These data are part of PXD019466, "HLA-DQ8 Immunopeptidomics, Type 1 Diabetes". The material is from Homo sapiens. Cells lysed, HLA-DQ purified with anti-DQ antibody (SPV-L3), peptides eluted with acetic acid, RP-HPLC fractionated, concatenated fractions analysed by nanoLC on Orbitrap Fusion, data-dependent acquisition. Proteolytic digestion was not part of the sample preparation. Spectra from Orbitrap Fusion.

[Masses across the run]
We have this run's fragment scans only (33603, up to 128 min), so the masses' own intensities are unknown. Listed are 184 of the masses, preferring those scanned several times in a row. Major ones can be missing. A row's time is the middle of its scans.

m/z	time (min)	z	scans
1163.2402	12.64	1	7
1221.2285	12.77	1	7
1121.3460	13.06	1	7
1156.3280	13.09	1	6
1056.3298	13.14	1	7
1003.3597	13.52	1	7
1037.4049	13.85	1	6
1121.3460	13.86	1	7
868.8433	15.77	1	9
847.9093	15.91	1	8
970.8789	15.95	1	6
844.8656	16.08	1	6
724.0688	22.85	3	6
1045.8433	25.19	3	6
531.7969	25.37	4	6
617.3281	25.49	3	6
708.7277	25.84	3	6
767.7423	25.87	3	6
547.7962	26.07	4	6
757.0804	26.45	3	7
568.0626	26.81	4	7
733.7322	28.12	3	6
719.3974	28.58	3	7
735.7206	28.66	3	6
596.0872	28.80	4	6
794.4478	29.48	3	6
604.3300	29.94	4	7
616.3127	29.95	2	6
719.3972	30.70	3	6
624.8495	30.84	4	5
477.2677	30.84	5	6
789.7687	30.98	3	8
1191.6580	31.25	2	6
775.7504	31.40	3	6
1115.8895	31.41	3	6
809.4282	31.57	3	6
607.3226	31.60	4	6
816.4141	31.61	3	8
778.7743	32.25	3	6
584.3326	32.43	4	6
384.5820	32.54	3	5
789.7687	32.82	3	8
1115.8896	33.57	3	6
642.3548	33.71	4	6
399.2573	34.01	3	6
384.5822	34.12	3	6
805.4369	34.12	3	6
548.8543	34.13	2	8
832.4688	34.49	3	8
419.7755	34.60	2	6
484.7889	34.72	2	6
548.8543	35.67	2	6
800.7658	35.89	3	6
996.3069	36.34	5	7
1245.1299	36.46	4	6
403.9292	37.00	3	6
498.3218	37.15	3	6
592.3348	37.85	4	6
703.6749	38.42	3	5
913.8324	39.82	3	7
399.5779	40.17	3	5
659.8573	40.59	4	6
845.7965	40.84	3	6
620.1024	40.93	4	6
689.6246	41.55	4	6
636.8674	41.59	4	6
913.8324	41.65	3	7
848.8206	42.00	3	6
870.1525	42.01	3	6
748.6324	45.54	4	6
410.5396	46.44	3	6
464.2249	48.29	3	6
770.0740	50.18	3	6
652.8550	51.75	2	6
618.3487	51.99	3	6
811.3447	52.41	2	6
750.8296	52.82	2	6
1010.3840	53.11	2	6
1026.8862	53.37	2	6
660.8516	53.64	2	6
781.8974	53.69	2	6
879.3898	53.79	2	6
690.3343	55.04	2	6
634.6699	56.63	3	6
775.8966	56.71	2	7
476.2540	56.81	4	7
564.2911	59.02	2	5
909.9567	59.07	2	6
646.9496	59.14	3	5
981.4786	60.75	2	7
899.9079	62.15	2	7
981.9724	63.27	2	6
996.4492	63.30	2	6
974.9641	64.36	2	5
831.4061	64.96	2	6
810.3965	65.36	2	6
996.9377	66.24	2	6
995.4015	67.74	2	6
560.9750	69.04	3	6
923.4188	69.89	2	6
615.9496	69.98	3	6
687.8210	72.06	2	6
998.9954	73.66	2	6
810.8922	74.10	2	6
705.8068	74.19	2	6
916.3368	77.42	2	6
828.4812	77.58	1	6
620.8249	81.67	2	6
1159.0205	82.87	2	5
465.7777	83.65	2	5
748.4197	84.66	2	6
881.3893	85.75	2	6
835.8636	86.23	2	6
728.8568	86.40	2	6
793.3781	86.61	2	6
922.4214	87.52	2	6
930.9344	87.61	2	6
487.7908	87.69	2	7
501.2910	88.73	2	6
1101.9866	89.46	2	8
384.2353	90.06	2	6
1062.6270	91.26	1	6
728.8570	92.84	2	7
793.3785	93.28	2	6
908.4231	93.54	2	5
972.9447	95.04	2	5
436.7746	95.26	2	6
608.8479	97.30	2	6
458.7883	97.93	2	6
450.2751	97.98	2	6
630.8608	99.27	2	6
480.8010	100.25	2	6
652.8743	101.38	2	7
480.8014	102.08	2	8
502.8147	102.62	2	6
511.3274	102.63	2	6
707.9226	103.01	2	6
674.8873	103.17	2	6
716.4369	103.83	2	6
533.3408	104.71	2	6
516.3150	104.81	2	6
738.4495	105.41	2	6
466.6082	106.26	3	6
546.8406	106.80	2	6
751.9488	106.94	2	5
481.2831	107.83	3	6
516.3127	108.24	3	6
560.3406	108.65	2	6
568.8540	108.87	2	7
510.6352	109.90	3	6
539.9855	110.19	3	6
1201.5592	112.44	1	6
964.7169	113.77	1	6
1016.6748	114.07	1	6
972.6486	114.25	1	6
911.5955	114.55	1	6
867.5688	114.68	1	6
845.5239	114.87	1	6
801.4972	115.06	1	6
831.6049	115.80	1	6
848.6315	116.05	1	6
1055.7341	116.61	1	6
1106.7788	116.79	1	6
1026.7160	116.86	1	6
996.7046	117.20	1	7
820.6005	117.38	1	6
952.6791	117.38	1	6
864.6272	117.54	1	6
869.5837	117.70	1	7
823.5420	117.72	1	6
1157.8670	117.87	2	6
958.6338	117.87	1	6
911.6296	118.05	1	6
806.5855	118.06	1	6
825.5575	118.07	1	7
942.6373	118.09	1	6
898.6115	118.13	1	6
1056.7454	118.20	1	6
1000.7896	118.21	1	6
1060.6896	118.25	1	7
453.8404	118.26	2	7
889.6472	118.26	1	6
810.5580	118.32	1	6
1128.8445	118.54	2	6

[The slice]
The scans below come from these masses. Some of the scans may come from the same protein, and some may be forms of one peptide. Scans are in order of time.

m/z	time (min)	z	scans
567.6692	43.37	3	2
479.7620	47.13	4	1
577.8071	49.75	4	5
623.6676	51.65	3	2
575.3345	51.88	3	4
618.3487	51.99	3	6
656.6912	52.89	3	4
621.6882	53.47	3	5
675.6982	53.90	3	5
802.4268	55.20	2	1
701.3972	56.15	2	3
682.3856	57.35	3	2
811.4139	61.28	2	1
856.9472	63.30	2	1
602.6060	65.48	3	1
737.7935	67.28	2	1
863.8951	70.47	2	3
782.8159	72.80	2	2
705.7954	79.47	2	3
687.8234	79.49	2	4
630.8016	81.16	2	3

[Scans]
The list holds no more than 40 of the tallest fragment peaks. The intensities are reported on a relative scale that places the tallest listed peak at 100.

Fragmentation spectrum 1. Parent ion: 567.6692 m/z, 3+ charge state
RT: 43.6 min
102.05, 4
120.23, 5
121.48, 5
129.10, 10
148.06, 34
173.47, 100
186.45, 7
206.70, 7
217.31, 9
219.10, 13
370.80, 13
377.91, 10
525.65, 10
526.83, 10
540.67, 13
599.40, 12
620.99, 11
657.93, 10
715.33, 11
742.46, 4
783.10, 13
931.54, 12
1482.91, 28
Best candidate: no reliable match

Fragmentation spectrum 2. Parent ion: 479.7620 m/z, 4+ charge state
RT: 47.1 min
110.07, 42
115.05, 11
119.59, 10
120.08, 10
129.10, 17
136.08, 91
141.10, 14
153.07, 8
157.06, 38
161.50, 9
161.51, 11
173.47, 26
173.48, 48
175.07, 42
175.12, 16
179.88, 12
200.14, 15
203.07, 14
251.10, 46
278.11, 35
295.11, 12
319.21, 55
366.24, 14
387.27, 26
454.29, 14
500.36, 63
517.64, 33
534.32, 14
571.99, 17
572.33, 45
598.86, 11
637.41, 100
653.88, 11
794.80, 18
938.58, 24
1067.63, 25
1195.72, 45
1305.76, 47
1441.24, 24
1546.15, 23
Best candidate: SDYNIQKESTLHLVLR [near certain, 99%]
From: Ubiquitin-ribosomal protein eL40 fusion protein (UBA52, P62987) (or a close relative)
Explained peaks: y1 175.12, y3 387.27, y4 500.36, y5 637.41, y5++ 319.21, y8 938.58, y9 1067.63, y9++ 534.32, y10 1195.72, y13+++ 517.64, y14+++ 571.99, b2 203.07, y11-H2O 1305.76, y11-NH3++ 653.88, a2 175.07, int YN 278.11, imm(H) 110.07, imm(Y) 136.08

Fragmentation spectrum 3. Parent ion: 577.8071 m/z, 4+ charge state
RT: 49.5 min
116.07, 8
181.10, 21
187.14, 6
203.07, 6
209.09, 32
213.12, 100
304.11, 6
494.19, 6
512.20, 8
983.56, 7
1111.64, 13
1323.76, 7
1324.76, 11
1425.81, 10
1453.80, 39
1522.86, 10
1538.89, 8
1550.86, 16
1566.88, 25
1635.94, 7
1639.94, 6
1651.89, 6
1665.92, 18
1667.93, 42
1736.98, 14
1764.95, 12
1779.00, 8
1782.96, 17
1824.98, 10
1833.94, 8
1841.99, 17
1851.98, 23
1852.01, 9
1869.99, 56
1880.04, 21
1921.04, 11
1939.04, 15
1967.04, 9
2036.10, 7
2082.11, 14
Best candidate: EPSDTIENVKAKIQDKEGIPP [very likely, 90%]
From: Ubiquitin-ribosomal protein eL40 fusion protein (UBA52, P62987) (or a close relative)
Explained peaks: y1 116.07, y2 213.12, y12 1323.76, y15 1665.92, y16 1779.00, y17 1880.04, y19 2082.11, b2-H2O 209.09, b5-H2O 512.20, int SDT 304.11

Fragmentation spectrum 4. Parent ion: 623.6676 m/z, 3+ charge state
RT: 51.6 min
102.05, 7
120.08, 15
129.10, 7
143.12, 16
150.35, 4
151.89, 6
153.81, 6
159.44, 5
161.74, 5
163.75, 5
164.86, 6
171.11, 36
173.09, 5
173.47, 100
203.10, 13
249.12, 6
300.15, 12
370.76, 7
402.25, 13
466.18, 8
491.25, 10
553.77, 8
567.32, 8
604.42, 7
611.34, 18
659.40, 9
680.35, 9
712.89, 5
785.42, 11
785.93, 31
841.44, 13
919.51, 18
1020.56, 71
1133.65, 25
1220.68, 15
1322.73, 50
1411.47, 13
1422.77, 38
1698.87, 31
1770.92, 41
Best candidate: VAEFTTSLTNFQKVQR [near certain, 99%]
From: Syntaxin-7 (STX7, O15400)
Explained peaks: y3 402.25, y7 919.51, y8 1020.56, y9 1133.65, y9++ 567.32, y10 1220.68, y12 1422.77, y13++ 785.42, y14 1698.87, b2 171.11, b3 300.15, a2 143.12, int TT 203.10, int FT 249.12, imm(E) 102.05, imm(F) 120.08

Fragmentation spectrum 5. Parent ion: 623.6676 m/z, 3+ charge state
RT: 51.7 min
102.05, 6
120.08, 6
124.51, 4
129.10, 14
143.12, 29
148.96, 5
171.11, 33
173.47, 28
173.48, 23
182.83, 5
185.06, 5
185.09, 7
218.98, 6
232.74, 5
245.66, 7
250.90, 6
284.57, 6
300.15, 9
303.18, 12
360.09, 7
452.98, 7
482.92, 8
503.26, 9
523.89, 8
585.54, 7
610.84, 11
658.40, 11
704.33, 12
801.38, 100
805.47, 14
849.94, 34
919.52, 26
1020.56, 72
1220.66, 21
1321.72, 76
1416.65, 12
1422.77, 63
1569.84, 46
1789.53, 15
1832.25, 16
Same precursor as scan 4 and at about the same time. Recurring here: that scan's b2, b3, y7, y8, y10 and y12.
Best candidate: VAEFTTSLTNFQKVQR [near certain, 99%]
From: Syntaxin-7 (STX7, O15400)
Explained peaks: y2 303.18, y5 658.40, y6 805.47, y7 919.52, y8 1020.56, y10 1220.66, y10++ 610.84, y11 1321.72, y12 1422.77, y13 1569.84, y14++ 849.94, b2 171.11, b3 300.15, a2 143.12, imm(E) 102.05, imm(F) 120.08

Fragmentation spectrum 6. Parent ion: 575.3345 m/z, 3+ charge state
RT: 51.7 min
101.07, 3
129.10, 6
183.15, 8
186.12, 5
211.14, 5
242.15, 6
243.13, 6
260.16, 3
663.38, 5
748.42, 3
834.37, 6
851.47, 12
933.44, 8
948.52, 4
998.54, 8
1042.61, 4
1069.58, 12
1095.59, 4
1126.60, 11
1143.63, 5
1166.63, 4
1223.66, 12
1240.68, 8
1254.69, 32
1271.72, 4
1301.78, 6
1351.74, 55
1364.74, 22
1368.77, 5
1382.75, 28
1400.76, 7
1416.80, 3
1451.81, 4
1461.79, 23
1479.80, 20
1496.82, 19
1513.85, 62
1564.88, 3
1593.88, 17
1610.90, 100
Best candidate: IPPDQQRLIFAGKQL [near certain, 99%]
From: Ubiquitin-ribosomal protein eL40 fusion protein (UBA52, P62987) (or a close relative)
Explained peaks: y2 260.16, y6 663.38, y11 1301.78, y12 1416.80, y13 1513.85, y14 1610.90, b2 211.14, b8 948.52, y2-H2O 242.15, y2-NH3 243.13, y13-NH3 1496.82, y13-H2O++ 748.42, y14-NH3 1593.88, a2 183.15, int GK 186.12, imm(Q) 101.07

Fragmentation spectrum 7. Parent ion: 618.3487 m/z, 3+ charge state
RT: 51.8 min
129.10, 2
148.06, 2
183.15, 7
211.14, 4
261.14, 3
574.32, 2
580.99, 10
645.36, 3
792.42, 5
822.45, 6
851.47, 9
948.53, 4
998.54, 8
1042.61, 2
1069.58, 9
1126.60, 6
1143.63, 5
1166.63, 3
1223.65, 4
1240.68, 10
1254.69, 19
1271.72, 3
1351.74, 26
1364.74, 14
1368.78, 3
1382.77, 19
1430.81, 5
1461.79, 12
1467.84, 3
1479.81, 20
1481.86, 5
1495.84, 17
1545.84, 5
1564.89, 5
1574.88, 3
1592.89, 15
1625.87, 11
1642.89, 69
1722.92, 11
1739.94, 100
Compared with scan 6, this peptide measures about 129.04 Da heavier. The peaks in common include that scan's b2 and b8. Shifted by that mass: scan 6's y6 to 792.42 (y7 here), y11 to 1430.81 (y12 here), y12 to 1545.84 (y13 here), y13 to 1642.89 (y14 here), y14 to 1739.94 (y15 here).
Best candidate: IPPDQQRLIFAGKQLE [near certain, 99%]
From: Ubiquitin-ribosomal protein eL40 fusion protein (UBA52, P62987) (or a close relative)
Explained peaks: y1 148.06, y2 261.14, y5 574.32, y6 645.36, y7 792.42, y12 1430.81, y13 1545.84, y14 1642.89, y15 1739.94, b2 211.14, b8 948.53, b14 1592.89, y14-NH3 1625.87, y15-NH3 1722.92, b14-H2O 1574.88, a2 183.15, a14 1564.89

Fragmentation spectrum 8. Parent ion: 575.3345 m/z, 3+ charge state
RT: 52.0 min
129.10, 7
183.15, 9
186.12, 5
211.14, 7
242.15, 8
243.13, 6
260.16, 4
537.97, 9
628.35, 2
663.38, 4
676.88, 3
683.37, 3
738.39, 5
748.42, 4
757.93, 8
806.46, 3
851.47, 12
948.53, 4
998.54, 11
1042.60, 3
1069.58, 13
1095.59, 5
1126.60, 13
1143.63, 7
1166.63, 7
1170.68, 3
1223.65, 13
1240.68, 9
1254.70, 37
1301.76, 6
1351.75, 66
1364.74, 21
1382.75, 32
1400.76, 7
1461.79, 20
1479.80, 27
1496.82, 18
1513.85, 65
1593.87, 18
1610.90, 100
The same precursor as scan 6 and at about the same time. The peaks in common include scan 6's b2, b8, y2, y6, y11, y13 and y14.
Best candidate: IPPDQQRLIFAGKQL [very likely, 90%]
From: Ubiquitin-ribosomal protein eL40 fusion protein (UBA52, P62987) (or a close relative)
Explained peaks: y2 260.16, y6 663.38, y11 1301.76, y13 1513.85, y14 1610.90, b2 211.14, b8 948.53, y2-H2O 242.15, y2-NH3 243.13, y13-NH3 1496.82, y13-H2O++ 748.42, y14-NH3 1593.87, a2 183.15, int GK 186.12, int PDQQRL 738.39

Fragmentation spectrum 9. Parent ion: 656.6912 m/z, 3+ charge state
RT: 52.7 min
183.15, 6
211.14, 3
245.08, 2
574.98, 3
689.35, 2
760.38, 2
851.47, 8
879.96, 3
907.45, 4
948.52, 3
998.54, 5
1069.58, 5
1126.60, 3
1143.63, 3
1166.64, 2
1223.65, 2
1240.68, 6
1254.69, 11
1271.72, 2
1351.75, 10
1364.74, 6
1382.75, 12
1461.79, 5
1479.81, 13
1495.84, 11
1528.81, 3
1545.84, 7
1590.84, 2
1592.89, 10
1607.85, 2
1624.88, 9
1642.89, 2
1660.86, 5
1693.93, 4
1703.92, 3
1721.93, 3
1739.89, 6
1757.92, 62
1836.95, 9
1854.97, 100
Against scan 7, the neutral mass is about 115.03 Da heavier. The peaks in common include that scan's b2, b8 and b14. Shifted by that mass: that scan's y5 to 689.35 (y6 here), y6 to 760.38 (y7 here), y7 to 907.45 (y8 here), y12 to 1545.84 (y13 here), y13 to 1660.86 (y14 here).
Best candidate: IPPDQQRLIFAGKQLED [near certain, 99%]
From: Ubiquitin-ribosomal protein eL40 fusion protein (UBA52, P62987) (or a close relative)
Explained peaks: y6 689.35, y7 760.38, y8 907.45, y13 1545.84, y14 1660.86, y15 1757.92, y16 1854.97, b2 211.14, b8 948.52, b14 1592.89, y2-H2O 245.08, y11-H2O 1271.72, y13-NH3 1528.81, y15-H2O 1739.89, y16-H2O 1836.95, a2 183.15

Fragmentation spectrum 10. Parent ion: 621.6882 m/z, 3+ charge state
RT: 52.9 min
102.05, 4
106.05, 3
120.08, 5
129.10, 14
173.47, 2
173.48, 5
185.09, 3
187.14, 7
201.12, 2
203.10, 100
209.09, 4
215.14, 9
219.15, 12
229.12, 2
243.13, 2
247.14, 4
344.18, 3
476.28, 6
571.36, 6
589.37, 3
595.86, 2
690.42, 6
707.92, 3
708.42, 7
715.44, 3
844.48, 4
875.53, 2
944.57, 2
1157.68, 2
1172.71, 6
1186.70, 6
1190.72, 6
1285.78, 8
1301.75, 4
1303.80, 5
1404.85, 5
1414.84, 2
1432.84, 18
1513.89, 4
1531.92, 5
Best candidate: FVKTLTGKTITLEVEPS [near certain, 99%]
From: Ubiquitin-ribosomal protein eL40 fusion protein (UBA52, P62987) (or a close relative)
Explained peaks: y1 106.05, y2 203.10, b2 247.14, b4 476.28, b5 589.37, b6 690.42, b8 875.53, b11 1190.72, b11++ 595.86, b12 1303.80, b13 1432.84, b14 1531.92, y2-H2O 185.09, b5-H2O 571.36, b11-H2O 1172.71, b12-H2O 1285.78, b13-H2O 1414.84, b13-H2O++ 707.92, b13-NH3++ 708.42, b14-H2O 1513.89, a2 219.15, a13 1404.85, int TL-CO 187.14, int EV-CO 201.12, int TL 215.14, int EV 229.12, int LE 243.13, int TLE 344.18, imm(E) 102.05, imm(F) 120.08

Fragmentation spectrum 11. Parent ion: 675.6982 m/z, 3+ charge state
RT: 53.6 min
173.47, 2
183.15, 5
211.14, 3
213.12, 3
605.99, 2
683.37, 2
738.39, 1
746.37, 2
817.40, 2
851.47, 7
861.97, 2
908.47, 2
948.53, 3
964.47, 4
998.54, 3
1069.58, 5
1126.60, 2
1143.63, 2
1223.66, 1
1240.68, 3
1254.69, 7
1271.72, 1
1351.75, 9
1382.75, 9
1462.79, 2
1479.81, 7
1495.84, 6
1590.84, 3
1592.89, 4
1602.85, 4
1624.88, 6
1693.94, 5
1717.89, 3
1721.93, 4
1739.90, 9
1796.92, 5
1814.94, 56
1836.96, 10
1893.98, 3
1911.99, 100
Compared with scan 9, this peptide measures about 57.02 Da heavier. The peaks in common include scan 9's b2, b8 and b14. Shifted by that mass: scan 9's y6 to 746.37 (y7 here), y7 to 817.40 (y8 here), y8 to 964.47 (y9 here), y13 to 1602.85 (y14 here), y14 to 1717.89 (y15 here).
Best candidate: IPPDQQRLIFAGKQLEDG [near certain, 99%]
From: Ubiquitin-ribosomal protein eL40 fusion protein (UBA52, P62987) (or a close relative)
Explained peaks: y7 746.37, y8 817.40, y9 964.47, y14 1602.85, y15 1717.89, y16 1814.94, y17 1911.99, b2 211.14, b8 948.53, b14 1592.89, y16-H2O 1796.92, y17-H2O 1893.98, a2 183.15, int PDQQRL 738.39

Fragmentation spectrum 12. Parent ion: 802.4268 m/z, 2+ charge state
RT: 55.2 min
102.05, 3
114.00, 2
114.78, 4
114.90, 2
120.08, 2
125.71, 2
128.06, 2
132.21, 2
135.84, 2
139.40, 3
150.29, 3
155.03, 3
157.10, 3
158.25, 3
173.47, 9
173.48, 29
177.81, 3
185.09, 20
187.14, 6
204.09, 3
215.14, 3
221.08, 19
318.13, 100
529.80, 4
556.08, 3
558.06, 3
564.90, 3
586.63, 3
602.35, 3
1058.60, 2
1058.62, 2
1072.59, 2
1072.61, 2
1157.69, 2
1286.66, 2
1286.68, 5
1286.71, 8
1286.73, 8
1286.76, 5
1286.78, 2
Best candidate: TLTGKTITLEVEPSD [very likely, 90%]
From: Ubiquitin-ribosomal protein eL40 fusion protein (UBA52, P62987) (or a close relative)
Explained peaks: y2 221.08, y3 318.13, b2 215.14, b6 602.35, b10 1058.60, b10++ 529.80, b11 1157.69, b12 1286.71, a2 187.14, int PS-CO 157.10, int PS 185.09, imm(E) 102.05

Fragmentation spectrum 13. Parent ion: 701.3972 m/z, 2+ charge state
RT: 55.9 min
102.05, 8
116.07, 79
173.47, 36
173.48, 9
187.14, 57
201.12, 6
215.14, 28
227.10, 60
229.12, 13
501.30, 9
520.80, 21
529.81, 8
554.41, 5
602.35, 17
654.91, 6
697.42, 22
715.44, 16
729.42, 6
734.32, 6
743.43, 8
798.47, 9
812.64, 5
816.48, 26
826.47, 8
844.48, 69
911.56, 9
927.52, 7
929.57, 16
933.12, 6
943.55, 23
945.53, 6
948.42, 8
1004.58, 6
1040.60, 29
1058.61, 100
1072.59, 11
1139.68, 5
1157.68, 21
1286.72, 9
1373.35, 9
Against scan 12, this peptide measures about 202.06 Da lighter. Shared peaks include that scan's b2, b6, b10, b10++, b11 and b12. Moved by the same mass: scan 12's y3 to 116.07 (y1 here).
Best candidate: TLTGKTITLEVEP [near certain, 99%]
From: Ubiquitin-ribosomal protein eL40 fusion protein (UBA52, P62987) (or a close relative)
Explained peaks: y1 116.07, b2 215.14, b5 501.30, b6 602.35, b7 715.44, b8 816.48, b9 929.57, b10 1058.61, b10++ 529.81, b11 1157.68, b12 1286.72, y2-H2O 227.10, b7-H2O 697.42, b8-H2O 798.47, b9-H2O 911.56, b10-H2O 1040.60, b10-H2O++ 520.80, b11-H2O 1139.68, a2 187.14, int EV-CO 201.12, int EV 229.12, imm(E) 102.05

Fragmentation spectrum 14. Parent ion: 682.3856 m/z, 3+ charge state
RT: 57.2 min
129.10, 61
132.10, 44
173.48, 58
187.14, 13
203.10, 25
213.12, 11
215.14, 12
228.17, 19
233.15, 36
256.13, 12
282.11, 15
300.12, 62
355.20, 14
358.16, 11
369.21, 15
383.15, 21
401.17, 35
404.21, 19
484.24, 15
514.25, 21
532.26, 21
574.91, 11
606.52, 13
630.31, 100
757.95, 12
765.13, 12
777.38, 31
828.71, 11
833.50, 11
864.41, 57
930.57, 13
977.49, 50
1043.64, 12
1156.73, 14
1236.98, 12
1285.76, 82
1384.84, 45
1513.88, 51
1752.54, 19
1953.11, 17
Best candidate: VKTLTGKTITLEVEPSDTI [very likely, 90%]
From: Ubiquitin-ribosomal protein eL40 fusion protein (UBA52, P62987) (or a close relative)
Explained peaks: y1 132.10, y2 233.15, y5 532.26, b2 228.17, b10 1043.64, b11 1156.73, b12 1285.76, b13 1384.84, b14 1513.88, y2-H2O 215.14, y5-H2O 514.25, int PSD-H2O 282.11, int PSD 300.12, int EVE 358.16, int PSDT 401.17

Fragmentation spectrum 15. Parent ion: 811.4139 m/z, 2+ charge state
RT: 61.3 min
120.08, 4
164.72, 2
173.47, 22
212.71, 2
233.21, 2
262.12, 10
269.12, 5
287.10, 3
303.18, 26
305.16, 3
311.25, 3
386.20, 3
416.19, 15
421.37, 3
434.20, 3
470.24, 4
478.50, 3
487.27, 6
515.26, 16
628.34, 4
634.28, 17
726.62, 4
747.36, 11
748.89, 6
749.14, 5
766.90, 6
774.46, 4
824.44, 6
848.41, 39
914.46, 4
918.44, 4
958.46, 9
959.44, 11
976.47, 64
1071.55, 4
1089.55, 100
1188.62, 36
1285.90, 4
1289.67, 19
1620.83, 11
Best candidate: FGGATVIQTLSEDQR [near certain, 99%]
From: Platelet-activating factor acetylhydrolase (PLA2G7, Q13093)
Explained peaks: y2 303.18, y5 634.28, y6 747.36, y7 848.41, y8 976.47, y9 1089.55, y10 1188.62, y11 1289.67, b3 262.12, b5 434.20, y8-H2O 958.46, y8-NH3 959.44, y9-H2O 1071.55, b5-H2O 416.19, b6-H2O 515.26, b7-H2O 628.34, imm(F) 120.08

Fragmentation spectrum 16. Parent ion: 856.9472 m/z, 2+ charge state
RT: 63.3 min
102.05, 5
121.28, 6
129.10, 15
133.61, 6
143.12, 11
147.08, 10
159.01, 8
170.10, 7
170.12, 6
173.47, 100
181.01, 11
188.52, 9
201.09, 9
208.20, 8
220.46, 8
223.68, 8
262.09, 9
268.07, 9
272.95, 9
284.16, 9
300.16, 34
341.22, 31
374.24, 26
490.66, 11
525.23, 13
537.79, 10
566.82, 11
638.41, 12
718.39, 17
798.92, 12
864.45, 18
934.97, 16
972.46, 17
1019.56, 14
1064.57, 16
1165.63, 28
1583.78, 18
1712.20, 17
Relative to scan 4, this peptide measures about 156.10 Da lighter. Recurring here: scan 4's b3. Shifted by that mass: scan 4's y8 to 864.45 (y7 here), y10 to 1064.57 (y9 here).
Best candidate: VAEFTTSLTNFQKVQ [very likely, 90%]
From: Syntaxin-7 (STX7, O15400)
Explained peaks: y1 147.08, y3 374.24, y7 864.45, y9 1064.57, y10 1165.63, b3 300.16, a2 143.12, imm(E) 102.05

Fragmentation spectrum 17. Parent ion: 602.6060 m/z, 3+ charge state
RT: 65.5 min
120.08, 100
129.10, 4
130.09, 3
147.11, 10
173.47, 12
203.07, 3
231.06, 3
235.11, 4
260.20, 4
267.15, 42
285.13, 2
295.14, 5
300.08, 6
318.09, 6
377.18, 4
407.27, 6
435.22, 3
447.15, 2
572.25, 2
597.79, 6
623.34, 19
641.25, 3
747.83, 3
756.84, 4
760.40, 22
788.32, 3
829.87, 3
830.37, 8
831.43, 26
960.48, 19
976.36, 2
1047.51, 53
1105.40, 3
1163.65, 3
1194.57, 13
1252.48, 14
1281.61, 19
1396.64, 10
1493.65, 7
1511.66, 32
Best candidate: FFDDSFSEAHSEFLK [near certain, 99%]
From: Protein disulfide-isomerase A3 (PDIA3, P30101)
Explained peaks: y1 147.11, y2 260.20, y3 407.27, y5 623.34, y6 760.40, y7 831.43, y8 960.48, y9 1047.51, y10 1194.57, y10++ 597.79, y11 1281.61, y12 1396.64, y13 1511.66, y14++ 829.87, b2 295.14, y1-H2O 129.10, y1-NH3 130.09, y13-H2O 1493.65, a2 267.15, int DS 203.07, int DD 231.06, int SF 235.11, int DDS-H2O 300.08, int DDS 318.09, imm(F) 120.08

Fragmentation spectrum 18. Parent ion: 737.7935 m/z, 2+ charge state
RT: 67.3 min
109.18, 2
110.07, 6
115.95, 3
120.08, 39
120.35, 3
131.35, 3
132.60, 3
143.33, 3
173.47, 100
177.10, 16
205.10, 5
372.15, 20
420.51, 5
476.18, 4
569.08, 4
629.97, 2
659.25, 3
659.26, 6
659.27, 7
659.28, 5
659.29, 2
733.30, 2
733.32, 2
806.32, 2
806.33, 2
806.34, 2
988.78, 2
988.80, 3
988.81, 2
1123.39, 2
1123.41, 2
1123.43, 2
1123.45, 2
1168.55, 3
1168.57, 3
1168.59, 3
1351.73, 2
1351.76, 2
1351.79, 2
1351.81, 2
Best candidate: GFFDDSFSEAHSE [very likely, 85%]; something unlisted [long shot, 15%]
From: Protein disulfide-isomerase A3 (PDIA3, P30101)
Explained peaks: y3 372.15, y6 659.27, y7 806.33, y10 1123.41, b2 205.10, a2 177.10, imm(H) 110.07, imm(F) 120.08

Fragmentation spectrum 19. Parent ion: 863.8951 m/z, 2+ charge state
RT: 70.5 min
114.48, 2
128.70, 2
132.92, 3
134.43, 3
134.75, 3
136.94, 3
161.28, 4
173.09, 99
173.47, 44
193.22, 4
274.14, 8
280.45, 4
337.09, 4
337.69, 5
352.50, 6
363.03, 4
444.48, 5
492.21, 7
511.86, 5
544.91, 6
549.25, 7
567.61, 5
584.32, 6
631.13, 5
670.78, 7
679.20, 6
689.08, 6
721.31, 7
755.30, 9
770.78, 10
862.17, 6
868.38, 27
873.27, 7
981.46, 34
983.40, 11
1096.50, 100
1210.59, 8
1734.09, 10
Best candidate: IPDEEHFIDIEDTPG [very likely, 90%]
From: Exportin-2 (CSE1L, P55060)
Explained peaks: y2 173.09, y3 274.14, b6 721.31, b7 868.38, b8 981.46, b9 1096.50, int PDEEHF 755.30

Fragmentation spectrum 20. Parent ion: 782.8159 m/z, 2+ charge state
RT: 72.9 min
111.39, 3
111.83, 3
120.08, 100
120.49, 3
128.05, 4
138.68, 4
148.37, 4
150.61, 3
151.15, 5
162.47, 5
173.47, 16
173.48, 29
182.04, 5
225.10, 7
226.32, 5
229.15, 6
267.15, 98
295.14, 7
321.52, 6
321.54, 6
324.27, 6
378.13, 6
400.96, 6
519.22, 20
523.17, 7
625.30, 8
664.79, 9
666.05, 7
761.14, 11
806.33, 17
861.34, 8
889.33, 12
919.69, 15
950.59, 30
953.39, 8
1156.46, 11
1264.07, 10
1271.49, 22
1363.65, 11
Relative to scan 17, the neutral mass is about 241.18 Da lighter. The peaks in common include scan 17's b2. Shifted by that mass: that scan's y6 to 519.22 (y4 here), y9 to 806.33 (y7 here), y10 to 953.39 (y8 here).
Best candidate: FFDDSFSEAHSEF [very likely, 90%]
From: Protein disulfide-isomerase A3 (PDIA3, P30101)
Explained peaks: y4 519.22, y7 806.33, y8 953.39, b2 295.14, a2 267.15, int HS 225.10, int FDD 378.13, imm(F) 120.08

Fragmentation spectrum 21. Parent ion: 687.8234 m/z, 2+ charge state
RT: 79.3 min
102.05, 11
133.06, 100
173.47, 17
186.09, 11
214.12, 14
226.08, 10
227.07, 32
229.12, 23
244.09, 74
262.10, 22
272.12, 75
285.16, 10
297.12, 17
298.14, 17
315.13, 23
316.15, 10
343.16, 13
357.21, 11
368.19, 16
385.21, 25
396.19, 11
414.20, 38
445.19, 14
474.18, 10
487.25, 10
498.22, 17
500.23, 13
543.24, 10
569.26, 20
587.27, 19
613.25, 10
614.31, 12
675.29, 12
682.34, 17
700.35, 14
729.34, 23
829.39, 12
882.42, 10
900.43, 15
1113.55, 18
Best candidate: GDVIDSIEANVEN [near certain, 99%]
From: Syntaxin-7 (STX7, O15400)
Explained peaks: y1 133.06, y2 262.10, y6 675.29, b3 272.12, b4 385.21, b5 500.23, b6 587.27, b7 700.35, b8 829.39, b9 900.43, b11 1113.55, y2-H2O 244.09, y3-H2O 343.16, b6-H2O 569.26, b7-H2O 682.34, b9-H2O 882.42, a4 357.21, int AN 186.09, int NV 214.12, int ID 229.12, int ANV 285.16, int EAN-H2O 297.12, int IDS-H2O 298.14, int EAN 315.13, int IDS 316.15, int EANV 414.20, int DSIE 445.19, imm(E) 102.05

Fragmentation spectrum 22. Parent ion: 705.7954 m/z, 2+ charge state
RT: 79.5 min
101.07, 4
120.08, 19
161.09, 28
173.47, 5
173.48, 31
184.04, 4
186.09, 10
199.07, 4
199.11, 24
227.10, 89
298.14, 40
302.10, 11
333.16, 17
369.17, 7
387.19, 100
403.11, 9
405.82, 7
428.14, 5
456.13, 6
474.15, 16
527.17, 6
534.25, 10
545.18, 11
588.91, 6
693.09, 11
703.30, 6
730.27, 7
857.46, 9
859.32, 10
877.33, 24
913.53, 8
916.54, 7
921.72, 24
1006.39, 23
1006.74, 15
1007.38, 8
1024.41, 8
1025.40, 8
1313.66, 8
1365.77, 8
Best candidate: GDDDAAGQFFPEAA [near certain, 99%]
From: Annexin A6 (ANXA6, P08133)
Explained peaks: y2 161.09, y4 387.19, y5 534.25, b4 403.11, b5 474.15, b6 545.18, b8 730.27, b9 877.33, b10 1024.41, y4-H2O 369.17, b5-H2O 456.13, b6-H2O 527.17, b9-H2O 859.32, b10-H2O 1006.39, b10-NH3 1007.38, int GQ 186.09, int PE-CO 199.11, int PE 227.10, int PEA 298.14, int DDA 302.10, int GQF 333.16, imm(Q) 101.07, imm(F) 120.08

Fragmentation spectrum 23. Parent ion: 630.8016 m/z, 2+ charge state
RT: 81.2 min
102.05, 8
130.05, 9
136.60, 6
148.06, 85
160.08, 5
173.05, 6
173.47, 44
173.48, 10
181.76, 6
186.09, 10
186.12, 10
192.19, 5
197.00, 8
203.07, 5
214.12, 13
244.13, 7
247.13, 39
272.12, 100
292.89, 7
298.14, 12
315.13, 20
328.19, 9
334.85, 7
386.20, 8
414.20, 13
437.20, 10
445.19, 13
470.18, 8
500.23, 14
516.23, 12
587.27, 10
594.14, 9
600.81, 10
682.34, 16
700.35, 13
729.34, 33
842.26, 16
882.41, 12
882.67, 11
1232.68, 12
Relative to scan 21, the neutral mass is about 114.04 Da lighter. The peaks in common include scan 21's b3, b5, b6 and b7. Moved by the same mass: scan 21's y2 to 148.06 (y1 here).
Best candidate: GDVIDSIEANVE [near certain, 99%]
From: Syntaxin-7 (STX7, O15400)
Explained peaks: y1 148.06, y2 247.13, b2 173.05, b3 272.12, b5 500.23, b6 587.27, b7 700.35, y1-H2O 130.05, y4-H2O 414.20, b7-H2O 682.34, b9-H2O 882.41, a3 244.13, int AN 186.09, int NV-CO 186.12, int DS 203.07, int NV 214.12, int EAN 315.13, int DVI 328.19, int DSIE 445.19, imm(E) 102.05

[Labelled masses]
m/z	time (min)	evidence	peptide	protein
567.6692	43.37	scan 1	unlabelled	-
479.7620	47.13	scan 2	SDYNIQKESTLHLVLR	UBA52 (or a close relative)
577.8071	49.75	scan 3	EPSDTIENVKAKIQDKEGIPP	UBA52 (or a close relative)
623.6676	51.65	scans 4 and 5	VAEFTTSLTNFQKVQR	STX7
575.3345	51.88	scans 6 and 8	IPPDQQRLIFAGKQL	UBA52 (or a close relative)
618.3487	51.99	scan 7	IPPDQQRLIFAGKQLE	UBA52 (or a close relative)
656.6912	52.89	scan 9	IPPDQQRLIFAGKQLED	UBA52 (or a close relative)
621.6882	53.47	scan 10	FVKTLTGKTITLEVEPS	UBA52 (or a close relative)
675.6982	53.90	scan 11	IPPDQQRLIFAGKQLEDG	UBA52 (or a close relative)
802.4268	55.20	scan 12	TLTGKTITLEVEPSD	UBA52 (or a close relative)
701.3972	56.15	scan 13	TLTGKTITLEVEP	UBA52 (or a close relative)
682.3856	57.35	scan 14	VKTLTGKTITLEVEPSDTI	UBA52 (or a close relative)
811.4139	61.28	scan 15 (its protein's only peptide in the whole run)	FGGATVIQTLSEDQR	PLA2G7 (rests on one peptide)
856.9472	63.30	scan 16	VAEFTTSLTNFQKVQ	STX7
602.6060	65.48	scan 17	FFDDSFSEAHSEFLK	PDIA3
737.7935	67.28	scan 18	GFFDDSFSEAHSE	PDIA3
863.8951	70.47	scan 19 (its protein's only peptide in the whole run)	IPDEEHFIDIEDTPG	CSE1L (rests on one peptide)
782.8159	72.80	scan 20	FFDDSFSEAHSEF	PDIA3
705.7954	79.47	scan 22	GDDDAAGQFFPEAA	ANXA6
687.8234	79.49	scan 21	GDVIDSIEANVEN	STX7
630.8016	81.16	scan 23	GDVIDSIEANVE	STX7

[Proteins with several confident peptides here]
- Scans 2, 3, 6, 7, 8, 9, 10, 11, 12, 13 and 14: 10 peptides of Ubiquitin-ribosomal protein eL40 fusion protein (UBA52, P62987). These scans cover residues 4-53 and 57-72 of its 128 residues. Each could also come from a close relative.
- Scans 4, 5, 16, 21 and 23: 4 peptides of Syntaxin-7 (STX7, O15400). These scans cover residues 94-109 and 200-212 of its 261 residues.
- Scans 17, 18 and 20: 3 peptides of Protein disulfide-isomerase A3 (PDIA3, P30101). These scans cover residues 158-173 of its 505 residues.